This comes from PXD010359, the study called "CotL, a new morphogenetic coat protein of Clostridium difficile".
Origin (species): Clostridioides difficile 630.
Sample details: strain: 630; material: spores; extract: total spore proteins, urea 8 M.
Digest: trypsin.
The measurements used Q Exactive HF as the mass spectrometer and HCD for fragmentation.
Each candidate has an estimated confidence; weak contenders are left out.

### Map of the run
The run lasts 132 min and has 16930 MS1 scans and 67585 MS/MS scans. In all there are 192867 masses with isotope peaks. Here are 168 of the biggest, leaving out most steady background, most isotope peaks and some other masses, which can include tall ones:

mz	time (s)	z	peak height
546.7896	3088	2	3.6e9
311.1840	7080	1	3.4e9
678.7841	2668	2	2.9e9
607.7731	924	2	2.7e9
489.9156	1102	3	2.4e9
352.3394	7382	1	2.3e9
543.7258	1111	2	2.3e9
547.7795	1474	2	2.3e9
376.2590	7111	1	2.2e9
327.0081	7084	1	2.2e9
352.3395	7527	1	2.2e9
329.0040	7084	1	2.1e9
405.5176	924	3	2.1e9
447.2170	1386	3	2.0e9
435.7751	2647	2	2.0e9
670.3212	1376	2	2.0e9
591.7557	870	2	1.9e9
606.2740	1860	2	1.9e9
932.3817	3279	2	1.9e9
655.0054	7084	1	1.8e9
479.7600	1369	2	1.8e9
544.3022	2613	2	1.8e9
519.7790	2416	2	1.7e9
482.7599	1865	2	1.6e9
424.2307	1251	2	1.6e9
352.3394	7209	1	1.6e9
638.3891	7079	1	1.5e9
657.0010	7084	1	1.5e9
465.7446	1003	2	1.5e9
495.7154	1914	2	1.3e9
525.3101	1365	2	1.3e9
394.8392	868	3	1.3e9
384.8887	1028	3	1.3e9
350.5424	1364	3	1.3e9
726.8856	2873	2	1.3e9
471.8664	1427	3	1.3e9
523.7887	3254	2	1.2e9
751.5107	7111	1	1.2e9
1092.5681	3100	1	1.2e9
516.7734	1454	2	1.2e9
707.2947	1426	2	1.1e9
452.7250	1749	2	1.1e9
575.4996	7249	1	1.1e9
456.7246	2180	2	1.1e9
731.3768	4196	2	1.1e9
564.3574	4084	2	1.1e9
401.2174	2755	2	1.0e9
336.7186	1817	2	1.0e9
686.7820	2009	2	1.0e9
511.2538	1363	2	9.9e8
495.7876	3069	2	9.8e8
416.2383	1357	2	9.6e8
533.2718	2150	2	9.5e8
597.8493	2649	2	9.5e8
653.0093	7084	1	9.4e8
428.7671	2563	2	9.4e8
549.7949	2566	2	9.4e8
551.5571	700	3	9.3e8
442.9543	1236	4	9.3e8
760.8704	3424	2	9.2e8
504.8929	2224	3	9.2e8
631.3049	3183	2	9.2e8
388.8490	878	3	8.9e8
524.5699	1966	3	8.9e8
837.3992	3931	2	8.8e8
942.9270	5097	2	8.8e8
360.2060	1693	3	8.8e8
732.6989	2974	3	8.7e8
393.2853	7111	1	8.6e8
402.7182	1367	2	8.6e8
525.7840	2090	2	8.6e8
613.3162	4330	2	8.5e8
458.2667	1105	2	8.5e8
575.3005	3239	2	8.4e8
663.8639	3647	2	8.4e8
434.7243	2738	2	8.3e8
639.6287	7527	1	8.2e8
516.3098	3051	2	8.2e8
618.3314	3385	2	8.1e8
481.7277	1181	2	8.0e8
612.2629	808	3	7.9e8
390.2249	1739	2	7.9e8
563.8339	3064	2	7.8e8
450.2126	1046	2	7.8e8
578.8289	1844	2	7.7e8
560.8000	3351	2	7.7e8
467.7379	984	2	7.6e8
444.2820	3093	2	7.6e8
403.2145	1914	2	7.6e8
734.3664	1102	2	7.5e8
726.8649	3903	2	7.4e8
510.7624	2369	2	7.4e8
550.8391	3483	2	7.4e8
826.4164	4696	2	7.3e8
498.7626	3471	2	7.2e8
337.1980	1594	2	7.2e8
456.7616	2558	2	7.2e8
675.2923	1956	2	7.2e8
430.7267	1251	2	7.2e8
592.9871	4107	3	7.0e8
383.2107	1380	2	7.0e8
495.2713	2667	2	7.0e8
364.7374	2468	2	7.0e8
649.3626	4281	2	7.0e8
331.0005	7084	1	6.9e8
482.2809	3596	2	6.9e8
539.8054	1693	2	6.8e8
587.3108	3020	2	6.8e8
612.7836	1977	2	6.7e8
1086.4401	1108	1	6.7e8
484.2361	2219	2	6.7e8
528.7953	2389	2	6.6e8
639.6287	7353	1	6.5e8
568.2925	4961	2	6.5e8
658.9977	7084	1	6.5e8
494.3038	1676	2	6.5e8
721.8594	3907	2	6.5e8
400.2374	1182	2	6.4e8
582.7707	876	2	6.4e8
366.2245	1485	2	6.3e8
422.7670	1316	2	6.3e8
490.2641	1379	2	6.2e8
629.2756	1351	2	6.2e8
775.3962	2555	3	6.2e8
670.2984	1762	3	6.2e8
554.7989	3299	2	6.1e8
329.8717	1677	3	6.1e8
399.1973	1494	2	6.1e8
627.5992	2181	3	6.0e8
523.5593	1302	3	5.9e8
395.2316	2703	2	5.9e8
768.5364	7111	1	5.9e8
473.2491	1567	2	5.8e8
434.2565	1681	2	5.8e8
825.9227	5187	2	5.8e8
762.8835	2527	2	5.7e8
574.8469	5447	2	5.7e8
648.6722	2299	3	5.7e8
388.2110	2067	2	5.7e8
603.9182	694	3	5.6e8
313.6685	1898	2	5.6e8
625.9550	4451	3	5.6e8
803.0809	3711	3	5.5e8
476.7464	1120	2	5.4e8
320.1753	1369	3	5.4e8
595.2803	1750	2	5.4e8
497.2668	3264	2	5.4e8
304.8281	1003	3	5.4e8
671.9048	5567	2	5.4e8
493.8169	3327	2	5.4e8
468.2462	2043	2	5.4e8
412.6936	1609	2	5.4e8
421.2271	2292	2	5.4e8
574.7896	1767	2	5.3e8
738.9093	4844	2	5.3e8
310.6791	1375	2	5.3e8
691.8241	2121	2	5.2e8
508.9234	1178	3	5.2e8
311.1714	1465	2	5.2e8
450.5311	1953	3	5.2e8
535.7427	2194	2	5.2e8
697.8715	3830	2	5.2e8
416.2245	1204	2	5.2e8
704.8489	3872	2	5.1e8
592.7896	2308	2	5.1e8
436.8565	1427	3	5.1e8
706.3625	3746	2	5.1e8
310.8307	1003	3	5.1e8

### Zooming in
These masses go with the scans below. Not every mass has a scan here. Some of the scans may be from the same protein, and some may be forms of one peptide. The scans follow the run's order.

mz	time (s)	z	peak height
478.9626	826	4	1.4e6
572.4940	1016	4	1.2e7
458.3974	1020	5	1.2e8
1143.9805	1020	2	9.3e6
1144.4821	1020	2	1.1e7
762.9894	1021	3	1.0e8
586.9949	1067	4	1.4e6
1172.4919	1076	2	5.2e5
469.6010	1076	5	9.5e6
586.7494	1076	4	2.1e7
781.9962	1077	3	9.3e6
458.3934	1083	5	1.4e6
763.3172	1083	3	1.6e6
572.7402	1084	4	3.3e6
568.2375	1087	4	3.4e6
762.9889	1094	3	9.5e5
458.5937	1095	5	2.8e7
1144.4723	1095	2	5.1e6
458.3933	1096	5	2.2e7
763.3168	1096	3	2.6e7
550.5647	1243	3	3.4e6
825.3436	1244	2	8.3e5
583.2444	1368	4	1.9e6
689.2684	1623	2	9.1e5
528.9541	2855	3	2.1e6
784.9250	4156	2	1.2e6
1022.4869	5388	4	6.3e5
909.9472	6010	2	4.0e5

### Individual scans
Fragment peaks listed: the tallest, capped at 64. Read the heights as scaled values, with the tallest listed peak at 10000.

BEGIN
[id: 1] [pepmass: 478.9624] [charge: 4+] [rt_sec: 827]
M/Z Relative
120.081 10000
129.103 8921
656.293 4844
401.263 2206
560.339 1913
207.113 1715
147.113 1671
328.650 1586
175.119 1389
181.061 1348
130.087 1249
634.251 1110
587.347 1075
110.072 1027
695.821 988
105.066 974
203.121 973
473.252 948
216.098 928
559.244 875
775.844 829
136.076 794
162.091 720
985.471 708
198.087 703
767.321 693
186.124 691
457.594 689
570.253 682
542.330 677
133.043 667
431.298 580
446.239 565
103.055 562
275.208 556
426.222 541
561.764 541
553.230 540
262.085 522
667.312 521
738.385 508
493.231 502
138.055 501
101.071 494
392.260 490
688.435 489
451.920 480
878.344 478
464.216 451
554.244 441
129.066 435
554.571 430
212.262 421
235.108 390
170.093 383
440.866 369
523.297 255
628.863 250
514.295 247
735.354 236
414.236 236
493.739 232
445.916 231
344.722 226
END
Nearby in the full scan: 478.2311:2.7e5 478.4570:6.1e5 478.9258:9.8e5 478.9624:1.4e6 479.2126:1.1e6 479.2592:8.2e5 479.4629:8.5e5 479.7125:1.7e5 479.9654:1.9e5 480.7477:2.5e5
Assignment: FSQC[Carbamidomethyl]GPNHGSGKPSC[Carbamidomethyl]HR (very high, 99%)
Peak assignments: immonium Q 101.071, immonium H 110.072, immonium F 120.081, immonium C(cam) 133.043, y1 175.119, a2 207.113, b2 235.108, y5^2+ 328.650, y13^3+ 464.216, y9^2+ 493.231, y4 559.244, y10^2+ 561.764, y5 656.293, y12^2+ 667.312, y13^2+ 695.821, y14-17^2+ 767.321, y14^2+ 775.844, y9 985.471

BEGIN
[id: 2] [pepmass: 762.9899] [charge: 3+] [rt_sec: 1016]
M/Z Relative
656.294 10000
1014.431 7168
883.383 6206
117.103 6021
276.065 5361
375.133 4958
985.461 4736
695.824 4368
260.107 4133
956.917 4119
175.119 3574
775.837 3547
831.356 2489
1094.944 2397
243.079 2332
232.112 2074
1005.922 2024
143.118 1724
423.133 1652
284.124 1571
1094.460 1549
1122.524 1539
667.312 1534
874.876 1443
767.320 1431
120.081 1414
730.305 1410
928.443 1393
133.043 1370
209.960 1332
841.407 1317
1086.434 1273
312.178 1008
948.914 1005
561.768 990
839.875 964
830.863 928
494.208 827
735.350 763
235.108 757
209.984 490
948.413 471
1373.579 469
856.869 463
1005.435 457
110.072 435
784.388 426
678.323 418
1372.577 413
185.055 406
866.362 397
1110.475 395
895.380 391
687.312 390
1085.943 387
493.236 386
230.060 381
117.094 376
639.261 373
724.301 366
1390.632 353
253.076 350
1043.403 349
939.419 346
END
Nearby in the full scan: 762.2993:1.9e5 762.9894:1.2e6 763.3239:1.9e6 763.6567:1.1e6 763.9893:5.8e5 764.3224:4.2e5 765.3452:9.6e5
Relative to scan 1, the neutral mass is about 374.13 Da heavier. Shared peaks include that scan's y1, y5, y9, y9^2+, y10^2+, y12^2+, y13^2+ and y14^2+.
Assignment: VC[Carbamidomethyl]DFSQC[Carbamidomethyl]GPNHGSGKPSC[Carbamidomethyl]HR (very high, 99%)
Peak assignments: immonium H 110.072, immonium F 120.081, immonium C(cam) 133.043, y1 175.119, a2 232.112, internal-FS 235.108, b2 260.107, internal-C[Carbamidomethyl]D 276.065, y2 312.178, b3 375.133, internal-C[Carbamidomethyl]DF 423.133, y9^2+ 493.236, y10^2+ 561.768, y5-17 639.261, y5 656.294, y12^2+ 667.312, y13-17^2+ 687.312, y13^2+ 695.824, y14-17^2+ 767.320, y14^2+ 775.837, y6 784.388, y15-18^2+ 830.863, y15-17^2+ 831.356, y15^2+ 839.875, y7 841.407, y16-17^2+ 874.876, y16^2+ 883.383, y8 928.443, y17-17^2+ 948.413, y17-17^2+ M+1 948.914, y17^2+ 956.917, y9 985.461, y18-18^2+ 1005.435, y18-17^2+ 1005.922, y18^2+ 1014.431, y19-17^2+ 1085.943, y10 1122.524, y13 1390.632

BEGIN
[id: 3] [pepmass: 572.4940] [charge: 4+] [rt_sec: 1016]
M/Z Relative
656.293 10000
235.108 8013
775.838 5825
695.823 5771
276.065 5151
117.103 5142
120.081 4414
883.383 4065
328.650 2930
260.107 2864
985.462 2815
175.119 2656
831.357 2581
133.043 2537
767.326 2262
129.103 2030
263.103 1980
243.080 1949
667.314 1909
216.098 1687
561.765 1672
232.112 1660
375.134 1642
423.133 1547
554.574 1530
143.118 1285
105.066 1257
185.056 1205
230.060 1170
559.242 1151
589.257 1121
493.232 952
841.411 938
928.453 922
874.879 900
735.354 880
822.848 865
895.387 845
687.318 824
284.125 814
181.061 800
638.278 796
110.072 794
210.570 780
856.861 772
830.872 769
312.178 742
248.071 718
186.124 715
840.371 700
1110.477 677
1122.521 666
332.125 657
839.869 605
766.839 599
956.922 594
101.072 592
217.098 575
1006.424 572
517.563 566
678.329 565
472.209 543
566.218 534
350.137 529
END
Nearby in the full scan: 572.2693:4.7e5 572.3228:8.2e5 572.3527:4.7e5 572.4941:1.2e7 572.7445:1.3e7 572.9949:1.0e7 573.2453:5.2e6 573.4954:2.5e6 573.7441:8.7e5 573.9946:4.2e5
Same neutral mass as scan 2, in a different charge state and at about the same time. The peaks in common include that scan's y10, y10^2+, y12^2+, y13^2+, y14^2+, y15^2+, y16^2+ and y17^2+.
Assignment: VC[Carbamidomethyl]DFSQC[Carbamidomethyl]GPNHGSGKPSC[Carbamidomethyl]HR (very high, 99%)
Peak assignments: immonium Q 101.072, immonium H 110.072, immonium F 120.081, immonium C(cam) 133.043, y1 175.119, internal-GK 186.124, internal-SQ 216.098, internal-FS-18 217.098, internal-SC[Carbamidomethyl]-18 230.060, a2 232.112, internal-FS 235.108, internal-SC[Carbamidomethyl] 248.071, b2 260.107, internal-DF 263.103, internal-C[Carbamidomethyl]D 276.065, y2 312.178, y5^2+ 328.650, internal-DFS-18 332.125, internal-DFS 350.137, b3 375.134, internal-C[Carbamidomethyl]DF 423.133, y3 472.209, y9^2+ 493.232, y14^3+ 517.563, y4 559.242, y10^2+ 561.765, y16^3+ 589.257, y17^3+ 638.278, y5 656.293, y12^2+ 667.314, y13^2+ 695.823, y14-18^2+ 766.839, y14-17^2+ 767.326, y14^2+ 775.838, y15-17^2+ 831.357, y15^2+ 839.869, y15^2+ M+1 840.371, y7 841.411, y16-17^2+ 874.879, y16^2+ 883.383, y17^2+ 956.922, y9 985.462, y10 1122.521

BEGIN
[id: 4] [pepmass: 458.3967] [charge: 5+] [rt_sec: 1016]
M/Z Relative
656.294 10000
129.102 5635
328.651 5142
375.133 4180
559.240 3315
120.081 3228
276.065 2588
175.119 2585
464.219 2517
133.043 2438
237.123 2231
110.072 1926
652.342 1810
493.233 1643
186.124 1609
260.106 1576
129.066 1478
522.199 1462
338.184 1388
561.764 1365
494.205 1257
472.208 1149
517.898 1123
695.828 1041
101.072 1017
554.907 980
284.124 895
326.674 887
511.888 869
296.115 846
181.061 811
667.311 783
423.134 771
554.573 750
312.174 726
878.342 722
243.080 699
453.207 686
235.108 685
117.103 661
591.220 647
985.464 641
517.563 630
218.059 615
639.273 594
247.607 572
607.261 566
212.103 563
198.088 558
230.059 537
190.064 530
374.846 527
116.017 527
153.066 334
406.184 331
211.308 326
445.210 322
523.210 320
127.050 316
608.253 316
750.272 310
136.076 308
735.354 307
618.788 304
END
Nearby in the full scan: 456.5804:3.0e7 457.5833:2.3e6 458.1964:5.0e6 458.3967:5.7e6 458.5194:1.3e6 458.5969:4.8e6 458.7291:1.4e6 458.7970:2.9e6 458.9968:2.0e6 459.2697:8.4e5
Assignment: VC[Carbamidomethyl]DFSQC[Carbamidomethyl]GPNHGSGKPSC[Carbamidomethyl]HR picked at isotope +1 (very high, 99%)
Peak assignments: immonium Q 101.072, immonium H 110.072, immonium F 120.081, immonium C(cam) 133.043, y1 175.119, internal-GK 186.124, internal-C[Carbamidomethyl]G-28 190.064, internal-PN 212.103, internal-C[Carbamidomethyl]G 218.059, internal-FS 235.108, b2 260.106, internal-C[Carbamidomethyl]D 276.065, y2 312.174, y5^2+ 328.651, y10^3+ 374.846, b3 375.133, internal-GPNH 406.184, internal-C[Carbamidomethyl]DF 423.134, y12^3+ 445.210, y13^3+ 464.219, y3 472.208, y9^2+ 493.233, a4 494.205, y14^3+ 517.563, y14^3+ M+1 517.898, b4 522.199, y4 559.240, y10^2+ 561.764, b5-18 591.220, y11^2+ 618.788, y5-17 639.273, y5 656.294, y12^2+ 667.311, y13^2+ 695.828, y9 985.464

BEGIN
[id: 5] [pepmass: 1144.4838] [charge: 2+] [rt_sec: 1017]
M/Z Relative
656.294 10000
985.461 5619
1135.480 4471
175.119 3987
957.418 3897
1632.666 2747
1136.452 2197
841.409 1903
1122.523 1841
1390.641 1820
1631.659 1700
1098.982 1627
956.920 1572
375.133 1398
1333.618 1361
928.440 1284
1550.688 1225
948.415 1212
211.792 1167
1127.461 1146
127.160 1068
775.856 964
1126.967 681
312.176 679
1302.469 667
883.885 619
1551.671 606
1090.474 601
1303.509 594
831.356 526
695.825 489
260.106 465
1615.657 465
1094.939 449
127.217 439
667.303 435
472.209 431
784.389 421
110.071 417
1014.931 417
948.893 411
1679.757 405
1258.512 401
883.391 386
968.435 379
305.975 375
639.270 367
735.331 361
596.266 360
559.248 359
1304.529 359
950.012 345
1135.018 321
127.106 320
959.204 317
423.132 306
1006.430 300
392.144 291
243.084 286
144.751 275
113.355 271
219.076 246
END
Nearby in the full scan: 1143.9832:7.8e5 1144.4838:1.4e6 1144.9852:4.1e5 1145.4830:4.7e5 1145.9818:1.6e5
Assignment: VC[Carbamidomethyl]DFSQC[Carbamidomethyl]GPNHGSGKPSC[Carbamidomethyl]HR picked at isotope +1 (high, 95%); else VC[Carbamidomethyl]DFSQ[Deamidated]C[Carbamidomethyl]GPNHGSGKPSC[Carbamidomethyl]HR (very low, 5%)
Peak assignments under the best match: immonium H 110.071, y1 175.119, b2 260.106, y2 312.176, b3 375.133, internal-C[Carbamidomethyl]DF 423.132, y3 472.209, y4 559.248, y5-17 639.270, y5 656.294, y13^2+ 695.825, y6 784.389, y15-17^2+ 831.356, y7 841.409, y16^2+ 883.391, y16^2+ M+1 883.885, y8 928.440, y17-17^2+ 948.415, y17^2+ 956.920, y17^2+ M+1 957.418, y9-17 968.435, y9 985.461, y10 1122.523, parent-17^2+ 1135.480, y12 1333.618, y13 1390.641, y14 1550.688, b15 1631.659, b15 M+1 1632.666

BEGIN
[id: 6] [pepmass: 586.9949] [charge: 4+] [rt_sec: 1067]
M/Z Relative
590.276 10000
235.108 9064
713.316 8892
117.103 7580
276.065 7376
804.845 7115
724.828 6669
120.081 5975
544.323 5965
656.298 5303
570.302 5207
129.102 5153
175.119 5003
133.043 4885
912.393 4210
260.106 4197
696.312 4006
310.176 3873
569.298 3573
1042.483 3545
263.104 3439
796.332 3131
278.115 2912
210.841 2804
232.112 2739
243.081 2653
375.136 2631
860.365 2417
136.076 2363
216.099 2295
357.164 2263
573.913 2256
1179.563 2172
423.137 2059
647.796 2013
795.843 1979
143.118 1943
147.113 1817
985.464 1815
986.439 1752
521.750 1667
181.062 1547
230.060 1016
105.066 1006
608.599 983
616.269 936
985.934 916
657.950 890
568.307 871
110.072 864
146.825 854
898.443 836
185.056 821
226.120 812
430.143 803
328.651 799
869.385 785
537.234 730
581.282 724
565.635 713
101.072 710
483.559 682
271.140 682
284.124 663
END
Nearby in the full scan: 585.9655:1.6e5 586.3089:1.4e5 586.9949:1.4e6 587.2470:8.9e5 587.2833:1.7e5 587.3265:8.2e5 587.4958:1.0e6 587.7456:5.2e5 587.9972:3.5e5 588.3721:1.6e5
Compared with scan 2, the neutral mass is about 58.00 Da heavier. Shared peaks include that scan's b2, b3, y1 and y5. Moved by the same mass, divided by the ion's charge: scan 2's y8 to 986.439, y12^2+ to 696.312, y13^2+ to 724.828, y14^2+ to 804.845, y16^2+ to 912.393.
Assignment: VC[Carbamidomethyl]DFSQC[Carbamidomethyl]GPNHGSGK[Carboxymethyl]PSC[Carbamidomethyl]HR (low, 55%); else other (low, 45%)
Peak assignments: immonium Q 101.072, immonium H 110.072, immonium F 120.081, immonium C(cam) 133.043, y1 175.119, a2 232.112, b2 260.106, y5^2+ 328.651, b3 375.136, internal-C[Carbamidomethyl]DF 423.137, y13^3+ 483.559, y16^3+ 608.599, y11^2+ 647.796, y5 656.298, y12^2+ 696.312, y13^2+ 724.828, y14-18^2+ 795.843, y14-17^2+ 796.332, y14^2+ 804.845, y15-17^2+ 860.365, y16^2+ 912.393, y17^2+ 985.934, y8 986.439

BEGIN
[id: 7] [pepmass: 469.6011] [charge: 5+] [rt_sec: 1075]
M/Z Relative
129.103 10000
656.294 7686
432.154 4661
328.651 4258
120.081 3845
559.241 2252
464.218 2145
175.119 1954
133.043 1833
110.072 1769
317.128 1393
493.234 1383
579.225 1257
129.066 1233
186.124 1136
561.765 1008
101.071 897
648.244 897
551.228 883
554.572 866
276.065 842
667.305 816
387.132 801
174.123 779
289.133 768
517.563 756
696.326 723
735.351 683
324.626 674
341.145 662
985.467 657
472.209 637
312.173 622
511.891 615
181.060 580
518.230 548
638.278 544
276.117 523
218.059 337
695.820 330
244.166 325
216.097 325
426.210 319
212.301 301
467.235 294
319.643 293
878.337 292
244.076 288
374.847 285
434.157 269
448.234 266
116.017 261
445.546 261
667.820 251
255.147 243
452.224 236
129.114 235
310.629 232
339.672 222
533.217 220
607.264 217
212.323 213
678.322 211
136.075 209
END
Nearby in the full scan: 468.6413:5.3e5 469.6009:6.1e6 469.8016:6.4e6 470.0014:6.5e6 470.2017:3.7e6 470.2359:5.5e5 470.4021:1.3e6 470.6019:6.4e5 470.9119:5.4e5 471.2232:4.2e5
Against scan 2, this peptide measures about 57.02 Da heavier. Recurring here: that scan's y1, y5, y9, y9^2+, y10^2+ and y13^2+. Shifted by that mass: scan 2's b2 to 317.128, b3 to 432.154.
Assignment: [Carbamidomethyl]-VC[Carbamidomethyl]DFSQC[Carbamidomethyl]GPNHGSGKPSC[Carbamidomethyl]HR (high, 90%)
Peak assignments: immonium Q 101.071, immonium H 110.072, immonium F 120.081, a1 129.103, immonium R 129.114, immonium C(cam) 133.043, y1 175.119, internal-GK 186.124, internal-SQ 216.097, internal-C[Carbamidomethyl]G 218.059, internal-C[Carbamidomethyl]D 276.065, a2 289.133, b2 317.128, y5-18^2+ 319.643, y5^2+ 328.651, y10^3+ 374.847, b3 432.154, y13^3+ 464.218, y3 472.209, y9^2+ 493.234, y14^3+ 517.563, a4 551.228, y4 559.241, y10^2+ 561.765, b4 579.225, y17^3+ 638.278, b5-18 648.244, y5 656.294, y13^2+ 695.820, y9 985.467

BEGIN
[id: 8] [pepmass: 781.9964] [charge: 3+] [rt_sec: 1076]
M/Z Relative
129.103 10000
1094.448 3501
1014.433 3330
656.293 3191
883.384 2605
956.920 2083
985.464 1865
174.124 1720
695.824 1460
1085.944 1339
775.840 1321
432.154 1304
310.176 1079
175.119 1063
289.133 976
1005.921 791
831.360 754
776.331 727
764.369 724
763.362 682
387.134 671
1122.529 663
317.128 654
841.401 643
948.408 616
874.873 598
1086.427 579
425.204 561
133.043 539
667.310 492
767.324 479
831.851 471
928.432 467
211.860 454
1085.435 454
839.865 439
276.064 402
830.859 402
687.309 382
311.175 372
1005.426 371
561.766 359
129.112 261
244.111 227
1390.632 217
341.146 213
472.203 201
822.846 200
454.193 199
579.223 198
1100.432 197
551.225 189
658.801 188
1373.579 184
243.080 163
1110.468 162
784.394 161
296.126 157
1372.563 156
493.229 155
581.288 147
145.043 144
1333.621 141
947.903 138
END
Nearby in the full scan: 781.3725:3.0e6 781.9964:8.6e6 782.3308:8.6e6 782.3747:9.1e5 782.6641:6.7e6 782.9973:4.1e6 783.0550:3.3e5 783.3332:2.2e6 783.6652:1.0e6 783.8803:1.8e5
Same neutral mass as scan 7, in a different charge state and at about the same time. The peaks in common include scan 7's b4, y1, y3, y5, y9, y9^2+, y10^2+ and y13^2+.
Assignment: [Carbamidomethyl]-VC[Carbamidomethyl]DFSQC[Carbamidomethyl]GPNHGSGKPSC[Carbamidomethyl]HR (high, 85%); else other (very low, 15%)
Peak assignments: a1 129.103, immonium R 129.112, immonium C(cam) 133.043, y1 175.119, internal-C[Carbamidomethyl]D 276.064, a2 289.133, b2 317.128, b3 432.154, y3 472.203, y9^2+ 493.229, a4 551.225, y10^2+ 561.766, b4 579.223, y5 656.293, y12-17^2+ 658.801, y12^2+ 667.310, y13-17^2+ 687.309, y13^2+ 695.824, y14-17^2+ 767.324, y14^2+ 775.840, parent-17^3+ 776.331, y6 784.394, y15-18^2+ 830.859, y15-17^2+ 831.360, y15^2+ 839.865, y7 841.401, y16-17^2+ 874.873, y16^2+ 883.384, y8 928.432, y17-18^2+ 947.903, y17-17^2+ 948.408, y17^2+ 956.920, y9 985.464, y18-18^2+ 1005.426, y18-17^2+ 1005.921, y18^2+ 1014.433, b19^2+ 1085.435, y19-17^2+ 1085.944, y19^2+ 1094.448, y10 1122.529, y12 1333.621, y13 1390.632

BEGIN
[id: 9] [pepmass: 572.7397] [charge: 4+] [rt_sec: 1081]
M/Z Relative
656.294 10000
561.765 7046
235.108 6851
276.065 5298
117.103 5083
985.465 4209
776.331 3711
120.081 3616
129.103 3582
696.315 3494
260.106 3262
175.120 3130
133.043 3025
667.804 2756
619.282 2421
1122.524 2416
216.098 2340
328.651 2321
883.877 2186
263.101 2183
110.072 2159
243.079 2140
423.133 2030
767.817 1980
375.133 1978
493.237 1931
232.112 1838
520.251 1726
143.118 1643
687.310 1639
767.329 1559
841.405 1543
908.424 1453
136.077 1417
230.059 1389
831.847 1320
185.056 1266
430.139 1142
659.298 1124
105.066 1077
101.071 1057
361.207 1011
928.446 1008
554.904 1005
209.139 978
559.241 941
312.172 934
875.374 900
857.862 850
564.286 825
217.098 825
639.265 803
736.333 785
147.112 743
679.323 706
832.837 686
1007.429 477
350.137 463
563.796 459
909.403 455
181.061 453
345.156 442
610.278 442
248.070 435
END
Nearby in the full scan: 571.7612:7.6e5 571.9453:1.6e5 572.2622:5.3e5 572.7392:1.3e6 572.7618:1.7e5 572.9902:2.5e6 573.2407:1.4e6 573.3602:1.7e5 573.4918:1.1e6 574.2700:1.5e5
Compared with scan 2, the neutral mass is about 0.98 Da heavier. The peaks in common include that scan's y1, y5, y7, y8, y9, y9^2+, y10 and y10^2+. Shifted by that mass, divided by the ion's charge: scan 2's y12^2+ to 667.804, y13^2+ to 696.315, y14^2+ to 776.331, y16^2+ to 883.877.
Assignment: VC[Carbamidomethyl]DFSQC[Carbamidomethyl]GPN[Deamidated]HGSGKPSC[Carbamidomethyl]HR (very high, 99%)
Peak assignments: immonium Q 101.071, immonium H 110.072, immonium F 120.081, immonium C(cam) 133.043, y1 175.120, internal-SQ 216.098, internal-FS-18 217.098, internal-SC[Carbamidomethyl]-18 230.059, a2 232.112, internal-FS 235.108, internal-SC[Carbamidomethyl] 248.070, b2 260.106, internal-DF 263.101, internal-C[Carbamidomethyl]D 276.065, y5^2+ 328.651, internal-DFS 350.137, b3 375.133, internal-C[Carbamidomethyl]DF 423.133, internal-C[Carbamidomethyl]GPN[Deamidated] 430.139, y9^2+ 493.237, y4 559.241, y10^2+ 561.765, y11-18^2+ 610.278, y11^2+ 619.282, y5-17 639.265, y5 656.294, y12-17^2+ 659.298, y12^2+ 667.804, y13-18^2+ 687.310, y13^2+ 696.315, y14-18^2+ 767.329, y14-17^2+ 767.817, y14^2+ 776.331, y15-17^2+ 831.847, y7 841.405, y16^2+ 883.877, y8 928.446, y9 985.465, y10 1122.524

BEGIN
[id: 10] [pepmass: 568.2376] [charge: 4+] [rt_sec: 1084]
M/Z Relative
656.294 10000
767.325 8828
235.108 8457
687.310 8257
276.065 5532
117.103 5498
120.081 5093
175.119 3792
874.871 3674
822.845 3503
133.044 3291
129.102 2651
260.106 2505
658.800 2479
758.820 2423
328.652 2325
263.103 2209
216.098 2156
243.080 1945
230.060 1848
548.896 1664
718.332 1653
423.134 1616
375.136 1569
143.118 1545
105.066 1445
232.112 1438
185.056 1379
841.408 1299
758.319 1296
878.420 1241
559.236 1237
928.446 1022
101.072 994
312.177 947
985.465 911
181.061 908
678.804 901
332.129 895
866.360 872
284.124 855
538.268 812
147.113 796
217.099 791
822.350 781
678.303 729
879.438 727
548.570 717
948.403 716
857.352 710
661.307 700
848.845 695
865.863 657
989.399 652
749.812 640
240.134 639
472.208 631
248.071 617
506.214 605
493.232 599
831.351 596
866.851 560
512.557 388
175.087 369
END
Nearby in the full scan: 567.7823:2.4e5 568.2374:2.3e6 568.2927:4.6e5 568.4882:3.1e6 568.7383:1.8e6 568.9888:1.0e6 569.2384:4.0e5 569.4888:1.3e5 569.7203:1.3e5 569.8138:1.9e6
Compared with scan 3, this peptide measures about 17.03 Da lighter. Shared peaks include scan 3's y2, y3, y4, y5, y5^2+, y7, y9 and y9^2+. Moved by the same mass, divided by the ion's charge: scan 3's y12^2+ to 658.800, y13^2+ to 687.310, y14^2+ to 767.325, y15^2+ to 831.351, y16^2+ to 874.871.
Assignment: VC[Carbamidomethyl]DFSQC[Carbamidomethyl]GPN[Ammonia-loss]HGSGKPSC[Carbamidomethyl]HR (moderate, 70%); else other (very low, 30%)
Peak assignments: immonium Q 101.072, immonium F 120.081, immonium C(cam) 133.044, y1 175.119, internal-SQ 216.098, internal-FS-18 217.099, internal-SC[Carbamidomethyl]-18 230.060, a2 232.112, internal-FS 235.108, internal-SC[Carbamidomethyl] 248.071, b2 260.106, internal-DF 263.103, internal-C[Carbamidomethyl]D 276.065, y2 312.177, y5^2+ 328.652, b3 375.136, internal-C[Carbamidomethyl]DF 423.134, y3 472.208, y9^2+ 493.232, y4 559.236, y5 656.294, y12^2+ 658.800, y13-18^2+ 678.303, y13-17^2+ 678.804, y13^2+ 687.310, y14-18^2+ 758.319, y14-17^2+ 758.820, y14^2+ 767.325, y15-18^2+ 822.350, y15-17^2+ 822.845, y15^2+ 831.351, y7 841.408, y16-18^2+ 865.863, y16-17^2+ 866.360, y16^2+ 874.871, y8 928.446, y17^2+ 948.403, y9 985.465

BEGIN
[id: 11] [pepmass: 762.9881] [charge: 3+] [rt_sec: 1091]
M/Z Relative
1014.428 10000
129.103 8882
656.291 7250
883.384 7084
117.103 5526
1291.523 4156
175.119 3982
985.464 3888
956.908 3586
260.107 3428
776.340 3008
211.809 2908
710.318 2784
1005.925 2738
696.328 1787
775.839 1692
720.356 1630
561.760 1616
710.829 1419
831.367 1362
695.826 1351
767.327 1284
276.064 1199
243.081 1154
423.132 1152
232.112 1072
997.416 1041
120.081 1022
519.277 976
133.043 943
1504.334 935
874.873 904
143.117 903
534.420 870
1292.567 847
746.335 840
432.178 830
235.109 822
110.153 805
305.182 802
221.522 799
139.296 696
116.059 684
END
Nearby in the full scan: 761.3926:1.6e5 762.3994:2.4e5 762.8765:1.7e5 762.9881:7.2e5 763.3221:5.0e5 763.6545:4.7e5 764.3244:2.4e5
Same neutral mass as scan 3, in a different charge state. The peaks in common include that scan's y1, y5, y9, y10^2+, y13^2+, y14^2+, y16^2+ and y17^2+.
Assignment: VC[Carbamidomethyl]DFSQC[Carbamidomethyl]GPNHGSGKPSC[Carbamidomethyl]HR (high, 90%)
Peak assignments: immonium F 120.081, immonium C(cam) 133.043, y1 175.119, a2 232.112, internal-FS 235.109, b2 260.107, internal-C[Carbamidomethyl]D 276.064, internal-C[Carbamidomethyl]DF 423.132, y10^2+ 561.760, y5 656.291, y13^2+ 695.826, y13^2+ M+1 696.328, y14-17^2+ 767.327, y14^2+ 775.839, y14^2+ M+1 776.340, y15-17^2+ 831.367, y16-17^2+ 874.873, y16^2+ 883.384, y17^2+ 956.908, y9 985.464, y18-17^2+ 1005.925, y18^2+ 1014.428

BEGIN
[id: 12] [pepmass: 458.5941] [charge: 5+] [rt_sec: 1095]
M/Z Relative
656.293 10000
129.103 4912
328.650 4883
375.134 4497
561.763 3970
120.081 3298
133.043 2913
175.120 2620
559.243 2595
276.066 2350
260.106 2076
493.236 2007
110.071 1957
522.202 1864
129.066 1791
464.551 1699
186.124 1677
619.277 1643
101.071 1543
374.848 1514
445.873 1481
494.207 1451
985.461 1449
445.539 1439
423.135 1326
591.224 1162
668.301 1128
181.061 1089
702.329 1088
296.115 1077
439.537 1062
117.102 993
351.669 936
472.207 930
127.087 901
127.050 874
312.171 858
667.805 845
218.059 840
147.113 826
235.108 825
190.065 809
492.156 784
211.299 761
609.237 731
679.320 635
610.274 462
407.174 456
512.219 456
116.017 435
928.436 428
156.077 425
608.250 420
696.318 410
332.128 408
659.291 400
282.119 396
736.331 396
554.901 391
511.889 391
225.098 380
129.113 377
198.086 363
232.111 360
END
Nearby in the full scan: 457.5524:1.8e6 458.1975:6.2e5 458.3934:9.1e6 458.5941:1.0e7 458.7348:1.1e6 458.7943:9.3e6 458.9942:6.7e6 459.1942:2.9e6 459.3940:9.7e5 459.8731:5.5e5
Assignment: VC[Carbamidomethyl]DFSQC[Carbamidomethyl]GPN[Deamidated]HGSGKPSC[Carbamidomethyl]HR picked at isotope +1 (high, 90%)
Peak assignments: immonium Q 101.071, immonium H 110.071, immonium F 120.081, immonium R 129.113, immonium C(cam) 133.043, y1 175.120, internal-GK 186.124, internal-C[Carbamidomethyl]G-28 190.065, internal-C[Carbamidomethyl]G 218.059, a2 232.111, internal-FS 235.108, b2 260.106, internal-C[Carbamidomethyl]D 276.066, internal-HGS 282.119, y5^2+ 328.650, y10^3+ 374.848, b3 375.134, internal-C[Carbamidomethyl]DF 423.135, y12^3+ 445.539, y12^3+ M+1 445.873, y13^3+ 464.551, y3 472.207, y9^2+ 493.236, a4 494.207, b4 522.202, y4 559.243, y10^2+ 561.763, b5-18 591.224, b5 609.237, y11-18^2+ 610.274, y11^2+ 619.277, y5 656.293, y12-17^2+ 659.291, y12^2+ 667.805, y12^2+ M+1 668.301, y13^2+ 696.318, y8 928.436, y9 985.461

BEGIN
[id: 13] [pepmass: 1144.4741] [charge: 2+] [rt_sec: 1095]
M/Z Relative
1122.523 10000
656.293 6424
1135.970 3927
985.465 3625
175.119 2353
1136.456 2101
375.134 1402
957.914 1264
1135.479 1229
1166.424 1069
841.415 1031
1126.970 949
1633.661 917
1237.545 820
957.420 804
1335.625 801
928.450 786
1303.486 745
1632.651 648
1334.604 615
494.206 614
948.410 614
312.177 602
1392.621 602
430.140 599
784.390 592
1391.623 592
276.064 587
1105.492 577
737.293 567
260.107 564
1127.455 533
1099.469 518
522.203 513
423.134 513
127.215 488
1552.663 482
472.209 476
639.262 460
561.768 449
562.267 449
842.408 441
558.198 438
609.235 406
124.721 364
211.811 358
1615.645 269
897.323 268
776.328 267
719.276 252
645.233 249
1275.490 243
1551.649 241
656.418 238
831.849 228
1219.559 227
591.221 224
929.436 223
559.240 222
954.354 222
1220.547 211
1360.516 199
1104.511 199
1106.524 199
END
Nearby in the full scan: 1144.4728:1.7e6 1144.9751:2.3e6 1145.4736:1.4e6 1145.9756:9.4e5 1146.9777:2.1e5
The same neutral mass as scan 9, in a different charge state and at about the same time. Recurring here: that scan's y4, y5, y7, y8, y9, y10, y10^2+ and y14^2+.
Assignment: VC[Carbamidomethyl]DFSQC[Carbamidomethyl]GPN[Deamidated]HGSGKPSC[Carbamidomethyl]HR (very high, 99%)
Peak assignments: y1 175.119, b2 260.107, internal-C[Carbamidomethyl]D 276.064, y2 312.177, b3 375.134, internal-C[Carbamidomethyl]DF 423.134, internal-C[Carbamidomethyl]GPN[Deamidated] 430.140, y3 472.209, a4 494.206, b4 522.203, y4 559.240, y10^2+ 561.768, y10^2+ M+1 562.267, b5-18 591.221, b5 609.235, y5-17 639.262, y5 656.293, b6-18 719.276, b6 737.293, y14^2+ 776.328, y6 784.390, y15-17^2+ 831.849, y7 841.415, b7 897.323, y8 928.450, y17-18^2+ 948.410, b8 954.354, y17^2+ 957.420, y17^2+ M+1 957.914, y9 985.465, y10-18 1104.511, y10-17 1105.492, y10 1122.523, parent-18^2+ 1135.479, parent-17^2+ 1135.970, b10 1166.424, y11 1237.545, a11 1275.490, b11 1303.486, y12 1334.604, b12 1360.516, y13 1391.623, y13 M+1 1392.621, y14 1551.649, b15 1632.651, b15 M+1 1633.661

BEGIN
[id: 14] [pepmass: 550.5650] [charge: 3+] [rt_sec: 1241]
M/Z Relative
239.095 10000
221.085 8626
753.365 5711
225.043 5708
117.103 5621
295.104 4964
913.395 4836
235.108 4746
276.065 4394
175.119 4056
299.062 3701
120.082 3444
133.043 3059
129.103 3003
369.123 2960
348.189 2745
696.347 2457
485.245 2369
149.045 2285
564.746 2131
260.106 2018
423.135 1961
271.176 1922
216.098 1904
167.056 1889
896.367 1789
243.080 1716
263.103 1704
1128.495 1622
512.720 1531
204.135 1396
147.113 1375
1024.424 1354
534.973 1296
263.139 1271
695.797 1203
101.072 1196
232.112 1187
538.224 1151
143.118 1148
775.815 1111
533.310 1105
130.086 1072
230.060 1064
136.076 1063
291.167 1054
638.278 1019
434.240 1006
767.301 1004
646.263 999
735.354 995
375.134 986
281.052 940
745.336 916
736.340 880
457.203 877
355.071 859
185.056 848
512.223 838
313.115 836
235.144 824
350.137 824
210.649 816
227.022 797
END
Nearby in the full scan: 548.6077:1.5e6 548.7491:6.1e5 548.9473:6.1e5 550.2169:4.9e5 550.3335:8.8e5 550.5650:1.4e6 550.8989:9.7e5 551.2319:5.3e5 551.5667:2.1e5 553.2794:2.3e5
Relative to scan 11, this peptide measures about 637.27 Da lighter. Shared peaks include scan 11's b2. Shifted by that mass, divided by the ion's charge: that scan's y9 to 348.189 (y4 here), y14^2+ to 457.203 (y9^2+ here), y16^2+ to 564.746 (y11^2+ here), y17^2+ to 638.278 (y12^2+ here), y18^2+ to 695.797 (y13^2+ here).
Assignment: VC[Carbamidomethyl]DFSQC[Carbamidomethyl]GPNHGSGK (very high, 99%)
Peak assignments: immonium Q 101.072, immonium F 120.082, y1-18 129.103, y1-17 130.086, immonium C(cam) 133.043, y1 147.113, y2 204.135, a2 232.112, b2 260.106, y3 291.167, y4 348.189, internal-DFS 350.137, b3 375.134, internal-C[Carbamidomethyl]DF 423.135, y9^2+ 457.203, y5 485.245, y10-18^2+ 512.223, y10-17^2+ 512.720, y11^2+ 564.746, y12^2+ 638.278, y13^2+ 695.797, y7 696.347, y8-18 735.354, y8-17 736.340, y8 753.365, y14-17^2+ 767.301, y14^2+ 775.815, y9-17 896.367, y9 913.395, y10-17 1024.424, y11 1128.495

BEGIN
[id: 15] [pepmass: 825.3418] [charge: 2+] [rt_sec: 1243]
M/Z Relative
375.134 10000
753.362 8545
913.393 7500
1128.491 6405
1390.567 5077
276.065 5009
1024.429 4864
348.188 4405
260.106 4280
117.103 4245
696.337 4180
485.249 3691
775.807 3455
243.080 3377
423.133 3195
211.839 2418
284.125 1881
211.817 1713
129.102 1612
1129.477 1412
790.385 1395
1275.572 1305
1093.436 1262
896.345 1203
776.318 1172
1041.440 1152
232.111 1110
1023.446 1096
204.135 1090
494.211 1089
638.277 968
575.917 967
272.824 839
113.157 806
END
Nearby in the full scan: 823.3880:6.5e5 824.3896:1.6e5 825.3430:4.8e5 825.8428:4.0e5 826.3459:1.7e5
Same neutral mass as scan 14, in a different charge state and at about the same time. Shared peaks include that scan's y4, y5, y7, y8, y9, y11, y12^2+ and y14^2+.
Assignment: VC[Carbamidomethyl]DFSQC[Carbamidomethyl]GPNHGSGK (very high, 99%)
Peak assignments: y1-18 129.102, y2 204.135, a2 232.111, b2 260.106, internal-C[Carbamidomethyl]D 276.065, y4 348.188, b3 375.134, internal-C[Carbamidomethyl]DF 423.133, y5 485.249, y12^2+ 638.277, y7 696.337, y8 753.362, y14^2+ 775.807, y9 913.393, y10-18 1023.446, y10-17 1024.429, y10 1041.440, y11 1128.491, y12 1275.572, y13 1390.567

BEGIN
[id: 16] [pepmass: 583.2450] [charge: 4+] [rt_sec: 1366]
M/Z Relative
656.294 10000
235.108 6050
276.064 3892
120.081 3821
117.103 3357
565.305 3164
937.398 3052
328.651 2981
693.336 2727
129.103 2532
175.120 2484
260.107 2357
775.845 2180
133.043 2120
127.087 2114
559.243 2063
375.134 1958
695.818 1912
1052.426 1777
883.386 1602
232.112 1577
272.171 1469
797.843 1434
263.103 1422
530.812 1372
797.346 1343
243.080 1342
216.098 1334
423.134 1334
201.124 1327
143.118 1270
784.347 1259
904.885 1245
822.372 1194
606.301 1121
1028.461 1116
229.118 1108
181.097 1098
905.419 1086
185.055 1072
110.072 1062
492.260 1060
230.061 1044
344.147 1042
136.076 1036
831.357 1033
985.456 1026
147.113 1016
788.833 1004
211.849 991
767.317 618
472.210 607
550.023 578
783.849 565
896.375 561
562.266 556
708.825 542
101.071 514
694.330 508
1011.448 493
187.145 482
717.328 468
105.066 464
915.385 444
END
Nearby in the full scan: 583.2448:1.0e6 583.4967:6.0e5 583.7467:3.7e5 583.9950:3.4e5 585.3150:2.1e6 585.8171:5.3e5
Compared with scan 8, this peptide measures about 14.02 Da lighter. Shared peaks include that scan's y1, y3 and y5.
Assignment: VC[Carbamidomethyl]DFSQC[Carbamidomethyl]GPNHGSGK[Carbamyl]PSC[Carbamidomethyl]HR (moderate, 75%); else other (very low, 25%)
Peak assignments: immonium Q 101.071, immonium H 110.072, immonium F 120.081, immonium C(cam) 133.043, y1 175.120, a2 232.112, b2 260.107, y5^2+ 328.651, b3 375.134, internal-C[Carbamidomethyl]DF 423.134, y3 472.210, y4 559.243, y5 656.294, y13^2+ 717.328, y14-17^2+ 788.833, y14^2+ 797.346, y14^2+ M+1 797.843, y16-17^2+ 896.375, y16^2+ 904.885, y9-17 1011.448

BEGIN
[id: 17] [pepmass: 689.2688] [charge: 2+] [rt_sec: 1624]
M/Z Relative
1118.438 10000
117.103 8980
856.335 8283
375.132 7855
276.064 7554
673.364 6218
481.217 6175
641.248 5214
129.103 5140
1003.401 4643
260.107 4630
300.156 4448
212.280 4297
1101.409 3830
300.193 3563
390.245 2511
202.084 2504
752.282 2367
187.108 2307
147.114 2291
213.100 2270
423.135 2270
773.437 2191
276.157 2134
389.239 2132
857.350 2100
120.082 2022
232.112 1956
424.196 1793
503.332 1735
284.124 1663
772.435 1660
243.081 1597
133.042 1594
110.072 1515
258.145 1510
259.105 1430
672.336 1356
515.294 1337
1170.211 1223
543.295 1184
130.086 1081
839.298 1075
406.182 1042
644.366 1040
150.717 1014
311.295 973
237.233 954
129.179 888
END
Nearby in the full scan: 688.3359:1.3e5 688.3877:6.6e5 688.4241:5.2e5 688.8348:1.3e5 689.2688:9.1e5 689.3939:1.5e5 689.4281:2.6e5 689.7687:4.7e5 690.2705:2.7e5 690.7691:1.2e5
Compared with scan 15, the neutral mass is about 272.15 Da lighter. The peaks in common include scan 15's b2 and b3. Shifted by that mass: scan 15's y5 to 213.100 (y2 here), y7 to 424.196 (y4 here), y8 to 481.217 (y5 here), y9 to 641.248 (y6 here), y11 to 856.335 (y8 here).
Assignment: VC[Carbamidomethyl]DFSQC[Carbamidomethyl]GPNHG (very high, 99%)
Peak assignments: immonium H 110.072, immonium F 120.082, immonium C(cam) 133.042, y2 213.100, a2 232.112, b2 260.107, internal-C[Carbamidomethyl]D 276.064, b3 375.132, y4-18 406.182, internal-C[Carbamidomethyl]DF 423.135, y4 424.196, y5 481.217, y6 641.248, y7-17 752.282, y8-17 839.298, y8 856.335, y9 1003.401, y10-17 1101.409, y10 1118.438

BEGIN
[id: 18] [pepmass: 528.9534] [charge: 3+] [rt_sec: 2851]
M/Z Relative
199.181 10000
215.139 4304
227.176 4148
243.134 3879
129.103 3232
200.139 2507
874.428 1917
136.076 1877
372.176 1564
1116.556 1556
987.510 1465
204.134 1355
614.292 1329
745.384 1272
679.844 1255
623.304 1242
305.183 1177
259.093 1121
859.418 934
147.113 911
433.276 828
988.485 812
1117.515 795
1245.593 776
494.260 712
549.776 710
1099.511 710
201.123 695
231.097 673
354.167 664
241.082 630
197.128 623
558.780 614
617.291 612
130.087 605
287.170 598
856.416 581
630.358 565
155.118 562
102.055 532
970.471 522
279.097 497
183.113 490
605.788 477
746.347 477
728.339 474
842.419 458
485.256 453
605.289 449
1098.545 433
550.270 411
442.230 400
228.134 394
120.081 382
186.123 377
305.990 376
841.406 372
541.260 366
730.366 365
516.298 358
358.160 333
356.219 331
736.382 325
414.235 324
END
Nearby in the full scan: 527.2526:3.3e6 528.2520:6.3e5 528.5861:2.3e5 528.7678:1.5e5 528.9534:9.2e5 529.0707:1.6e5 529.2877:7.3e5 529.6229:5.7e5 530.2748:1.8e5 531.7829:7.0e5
Assignment: LILQPM[Oxidation]QAQEELR (low, 60%); else ILEMQQIYKSFGK (very low, 15%); else other (very low, 25%)
Peak assignments under the best match: immonium E 102.055, a2 199.181, b2 227.176, internal-EEL-18 354.167, internal-EEL 372.176, y9-18^2+ 550.270, y10-18^2+ 614.292, y10^2+ 623.304, y11^2+ 679.844, y12^2+ 736.382, y6 745.384, y7-17 856.416, y9-18 1099.511, y10 1245.593

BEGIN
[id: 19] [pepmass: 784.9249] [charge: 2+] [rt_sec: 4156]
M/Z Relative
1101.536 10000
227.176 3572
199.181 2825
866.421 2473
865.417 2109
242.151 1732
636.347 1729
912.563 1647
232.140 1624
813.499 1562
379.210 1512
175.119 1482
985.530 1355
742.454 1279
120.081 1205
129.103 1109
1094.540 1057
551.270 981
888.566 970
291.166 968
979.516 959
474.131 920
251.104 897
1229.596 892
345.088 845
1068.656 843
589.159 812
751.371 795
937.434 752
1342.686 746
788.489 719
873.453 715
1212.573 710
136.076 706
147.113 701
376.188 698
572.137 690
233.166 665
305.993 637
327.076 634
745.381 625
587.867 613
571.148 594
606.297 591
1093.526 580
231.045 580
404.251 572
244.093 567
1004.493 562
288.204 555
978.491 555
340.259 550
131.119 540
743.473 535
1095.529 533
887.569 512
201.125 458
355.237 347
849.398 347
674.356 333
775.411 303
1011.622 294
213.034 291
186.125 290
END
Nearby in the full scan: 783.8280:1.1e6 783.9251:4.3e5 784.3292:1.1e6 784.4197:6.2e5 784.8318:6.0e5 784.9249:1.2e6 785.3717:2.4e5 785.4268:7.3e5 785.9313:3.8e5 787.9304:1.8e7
Assignment: LILQPMQAQEELR (very high, 99%)
Peak assignments: y1 175.119, a2 199.181, b2 227.176, y2 288.204, b3 340.259, internal-ILQ 355.237, y9^2+ 551.270, y10-18^2+ 606.297, y5 674.356, y6 745.381, y7 873.453, y8 1004.493, y9 1101.536, y10-17 1212.573, y10 1229.596, y11 1342.686

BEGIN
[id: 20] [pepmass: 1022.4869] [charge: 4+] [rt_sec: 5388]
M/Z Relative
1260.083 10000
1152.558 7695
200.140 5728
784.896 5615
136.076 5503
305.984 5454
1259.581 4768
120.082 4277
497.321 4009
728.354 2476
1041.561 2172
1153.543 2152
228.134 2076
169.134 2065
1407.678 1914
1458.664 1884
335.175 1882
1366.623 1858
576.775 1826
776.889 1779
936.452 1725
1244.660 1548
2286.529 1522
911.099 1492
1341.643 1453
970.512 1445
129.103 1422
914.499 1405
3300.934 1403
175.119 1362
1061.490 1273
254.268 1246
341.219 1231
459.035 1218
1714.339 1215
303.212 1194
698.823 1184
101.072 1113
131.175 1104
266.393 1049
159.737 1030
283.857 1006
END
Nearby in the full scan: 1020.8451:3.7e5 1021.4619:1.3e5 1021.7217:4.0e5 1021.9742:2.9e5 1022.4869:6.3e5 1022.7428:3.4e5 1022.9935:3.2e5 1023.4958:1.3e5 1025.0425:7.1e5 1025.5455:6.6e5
Assignment: not identified

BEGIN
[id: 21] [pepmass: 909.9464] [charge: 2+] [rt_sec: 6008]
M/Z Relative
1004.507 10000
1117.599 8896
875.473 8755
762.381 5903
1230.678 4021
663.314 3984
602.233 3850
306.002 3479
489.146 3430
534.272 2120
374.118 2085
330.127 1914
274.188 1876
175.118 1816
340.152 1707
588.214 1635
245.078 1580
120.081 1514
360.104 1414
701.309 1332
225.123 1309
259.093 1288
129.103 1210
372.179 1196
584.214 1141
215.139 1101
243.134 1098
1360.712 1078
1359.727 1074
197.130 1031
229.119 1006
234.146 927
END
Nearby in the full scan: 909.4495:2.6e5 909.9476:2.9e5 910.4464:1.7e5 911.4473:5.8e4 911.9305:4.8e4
Assignment: none found

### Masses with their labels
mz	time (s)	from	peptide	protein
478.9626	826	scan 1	FSQC[Carbamidomethyl]GPNHGSGKPSC[Carbamidomethyl]HR	CdeC
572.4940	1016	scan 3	VC[Carbamidomethyl]DFSQC[Carbamidomethyl]GPNHGSGKPSC[Carbamidomethyl]HR	CdeC
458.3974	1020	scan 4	VC[Carbamidomethyl]DFSQC[Carbamidomethyl]GPNHGSGKPSC[Carbamidomethyl]HR picked at isotope +1	CdeC
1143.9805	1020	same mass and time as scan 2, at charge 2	VC[Carbamidomethyl]DFSQC[Carbamidomethyl]GPNHGSGKPSC[Carbamidomethyl]HR	CdeC
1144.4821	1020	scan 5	VC[Carbamidomethyl]DFSQC[Carbamidomethyl]GPNHGSGKPSC[Carbamidomethyl]HR picked at isotope +1	CdeC
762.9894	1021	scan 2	VC[Carbamidomethyl]DFSQC[Carbamidomethyl]GPNHGSGKPSC[Carbamidomethyl]HR	CdeC
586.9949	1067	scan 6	VC[Carbamidomethyl]DFSQC[Carbamidomethyl]GPNHGSGK[Carboxymethyl]PSC[Carbamidomethyl]HR (uncertain)	CdeC, if the peptide is right
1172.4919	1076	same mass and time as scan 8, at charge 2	[Carbamidomethyl]-VC[Carbamidomethyl]DFSQC[Carbamidomethyl]GPNHGSGKPSC[Carbamidomethyl]HR	CdeC
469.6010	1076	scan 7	[Carbamidomethyl]-VC[Carbamidomethyl]DFSQC[Carbamidomethyl]GPNHGSGKPSC[Carbamidomethyl]HR	CdeC
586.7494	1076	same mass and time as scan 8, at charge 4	[Carbamidomethyl]-VC[Carbamidomethyl]DFSQC[Carbamidomethyl]GPNHGSGKPSC[Carbamidomethyl]HR	CdeC
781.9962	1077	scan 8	[Carbamidomethyl]-VC[Carbamidomethyl]DFSQC[Carbamidomethyl]GPNHGSGKPSC[Carbamidomethyl]HR	CdeC
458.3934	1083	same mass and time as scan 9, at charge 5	VC[Carbamidomethyl]DFSQC[Carbamidomethyl]GPN[Deamidated]HGSGKPSC[Carbamidomethyl]HR	CdeC
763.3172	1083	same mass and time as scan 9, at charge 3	VC[Carbamidomethyl]DFSQC[Carbamidomethyl]GPN[Deamidated]HGSGKPSC[Carbamidomethyl]HR	CdeC
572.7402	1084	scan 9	VC[Carbamidomethyl]DFSQC[Carbamidomethyl]GPN[Deamidated]HGSGKPSC[Carbamidomethyl]HR	CdeC
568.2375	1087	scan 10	VC[Carbamidomethyl]DFSQC[Carbamidomethyl]GPN[Ammonia-loss]HGSGKPSC[Carbamidomethyl]HR (uncertain)	CdeC, if the peptide is right
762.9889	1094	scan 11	VC[Carbamidomethyl]DFSQC[Carbamidomethyl]GPNHGSGKPSC[Carbamidomethyl]HR	CdeC
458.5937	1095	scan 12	VC[Carbamidomethyl]DFSQC[Carbamidomethyl]GPN[Deamidated]HGSGKPSC[Carbamidomethyl]HR picked at isotope +1	CdeC
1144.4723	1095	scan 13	VC[Carbamidomethyl]DFSQC[Carbamidomethyl]GPN[Deamidated]HGSGKPSC[Carbamidomethyl]HR	CdeC
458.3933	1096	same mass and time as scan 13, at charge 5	VC[Carbamidomethyl]DFSQC[Carbamidomethyl]GPN[Deamidated]HGSGKPSC[Carbamidomethyl]HR	CdeC
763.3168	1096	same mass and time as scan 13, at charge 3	VC[Carbamidomethyl]DFSQC[Carbamidomethyl]GPN[Deamidated]HGSGKPSC[Carbamidomethyl]HR	CdeC
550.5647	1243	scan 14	VC[Carbamidomethyl]DFSQC[Carbamidomethyl]GPNHGSGK	CdeC
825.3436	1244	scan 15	VC[Carbamidomethyl]DFSQC[Carbamidomethyl]GPNHGSGK	CdeC
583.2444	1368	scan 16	VC[Carbamidomethyl]DFSQC[Carbamidomethyl]GPNHGSGK[Carbamyl]PSC[Carbamidomethyl]HR (uncertain)	CdeC, if the peptide is right
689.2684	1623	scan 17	VC[Carbamidomethyl]DFSQC[Carbamidomethyl]GPNHG	CdeC
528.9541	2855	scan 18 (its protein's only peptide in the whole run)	LILQPM[Oxidation]QAQEELR (uncertain)	SAM-dependent methyltransferase (Q18BX6), if the peptide is right (rests on one peptide)
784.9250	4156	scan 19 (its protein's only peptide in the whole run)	LILQPMQAQEELR	SAM-dependent methyltransferase (Q18BX6) (rests on one peptide)
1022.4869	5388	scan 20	no label	-
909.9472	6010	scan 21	no label	-

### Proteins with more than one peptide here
- Scans 1, 2, 3, 4, 5, 7, 8, 9, 11, 12, 13, 14, 15 and 17: 4 peptides of Exosporium cysteine rich protein (CdeC, Q18AS2). These scans cover residues 386-405 of its 405 residues. Scans 6, 10 and 16 may belong here too.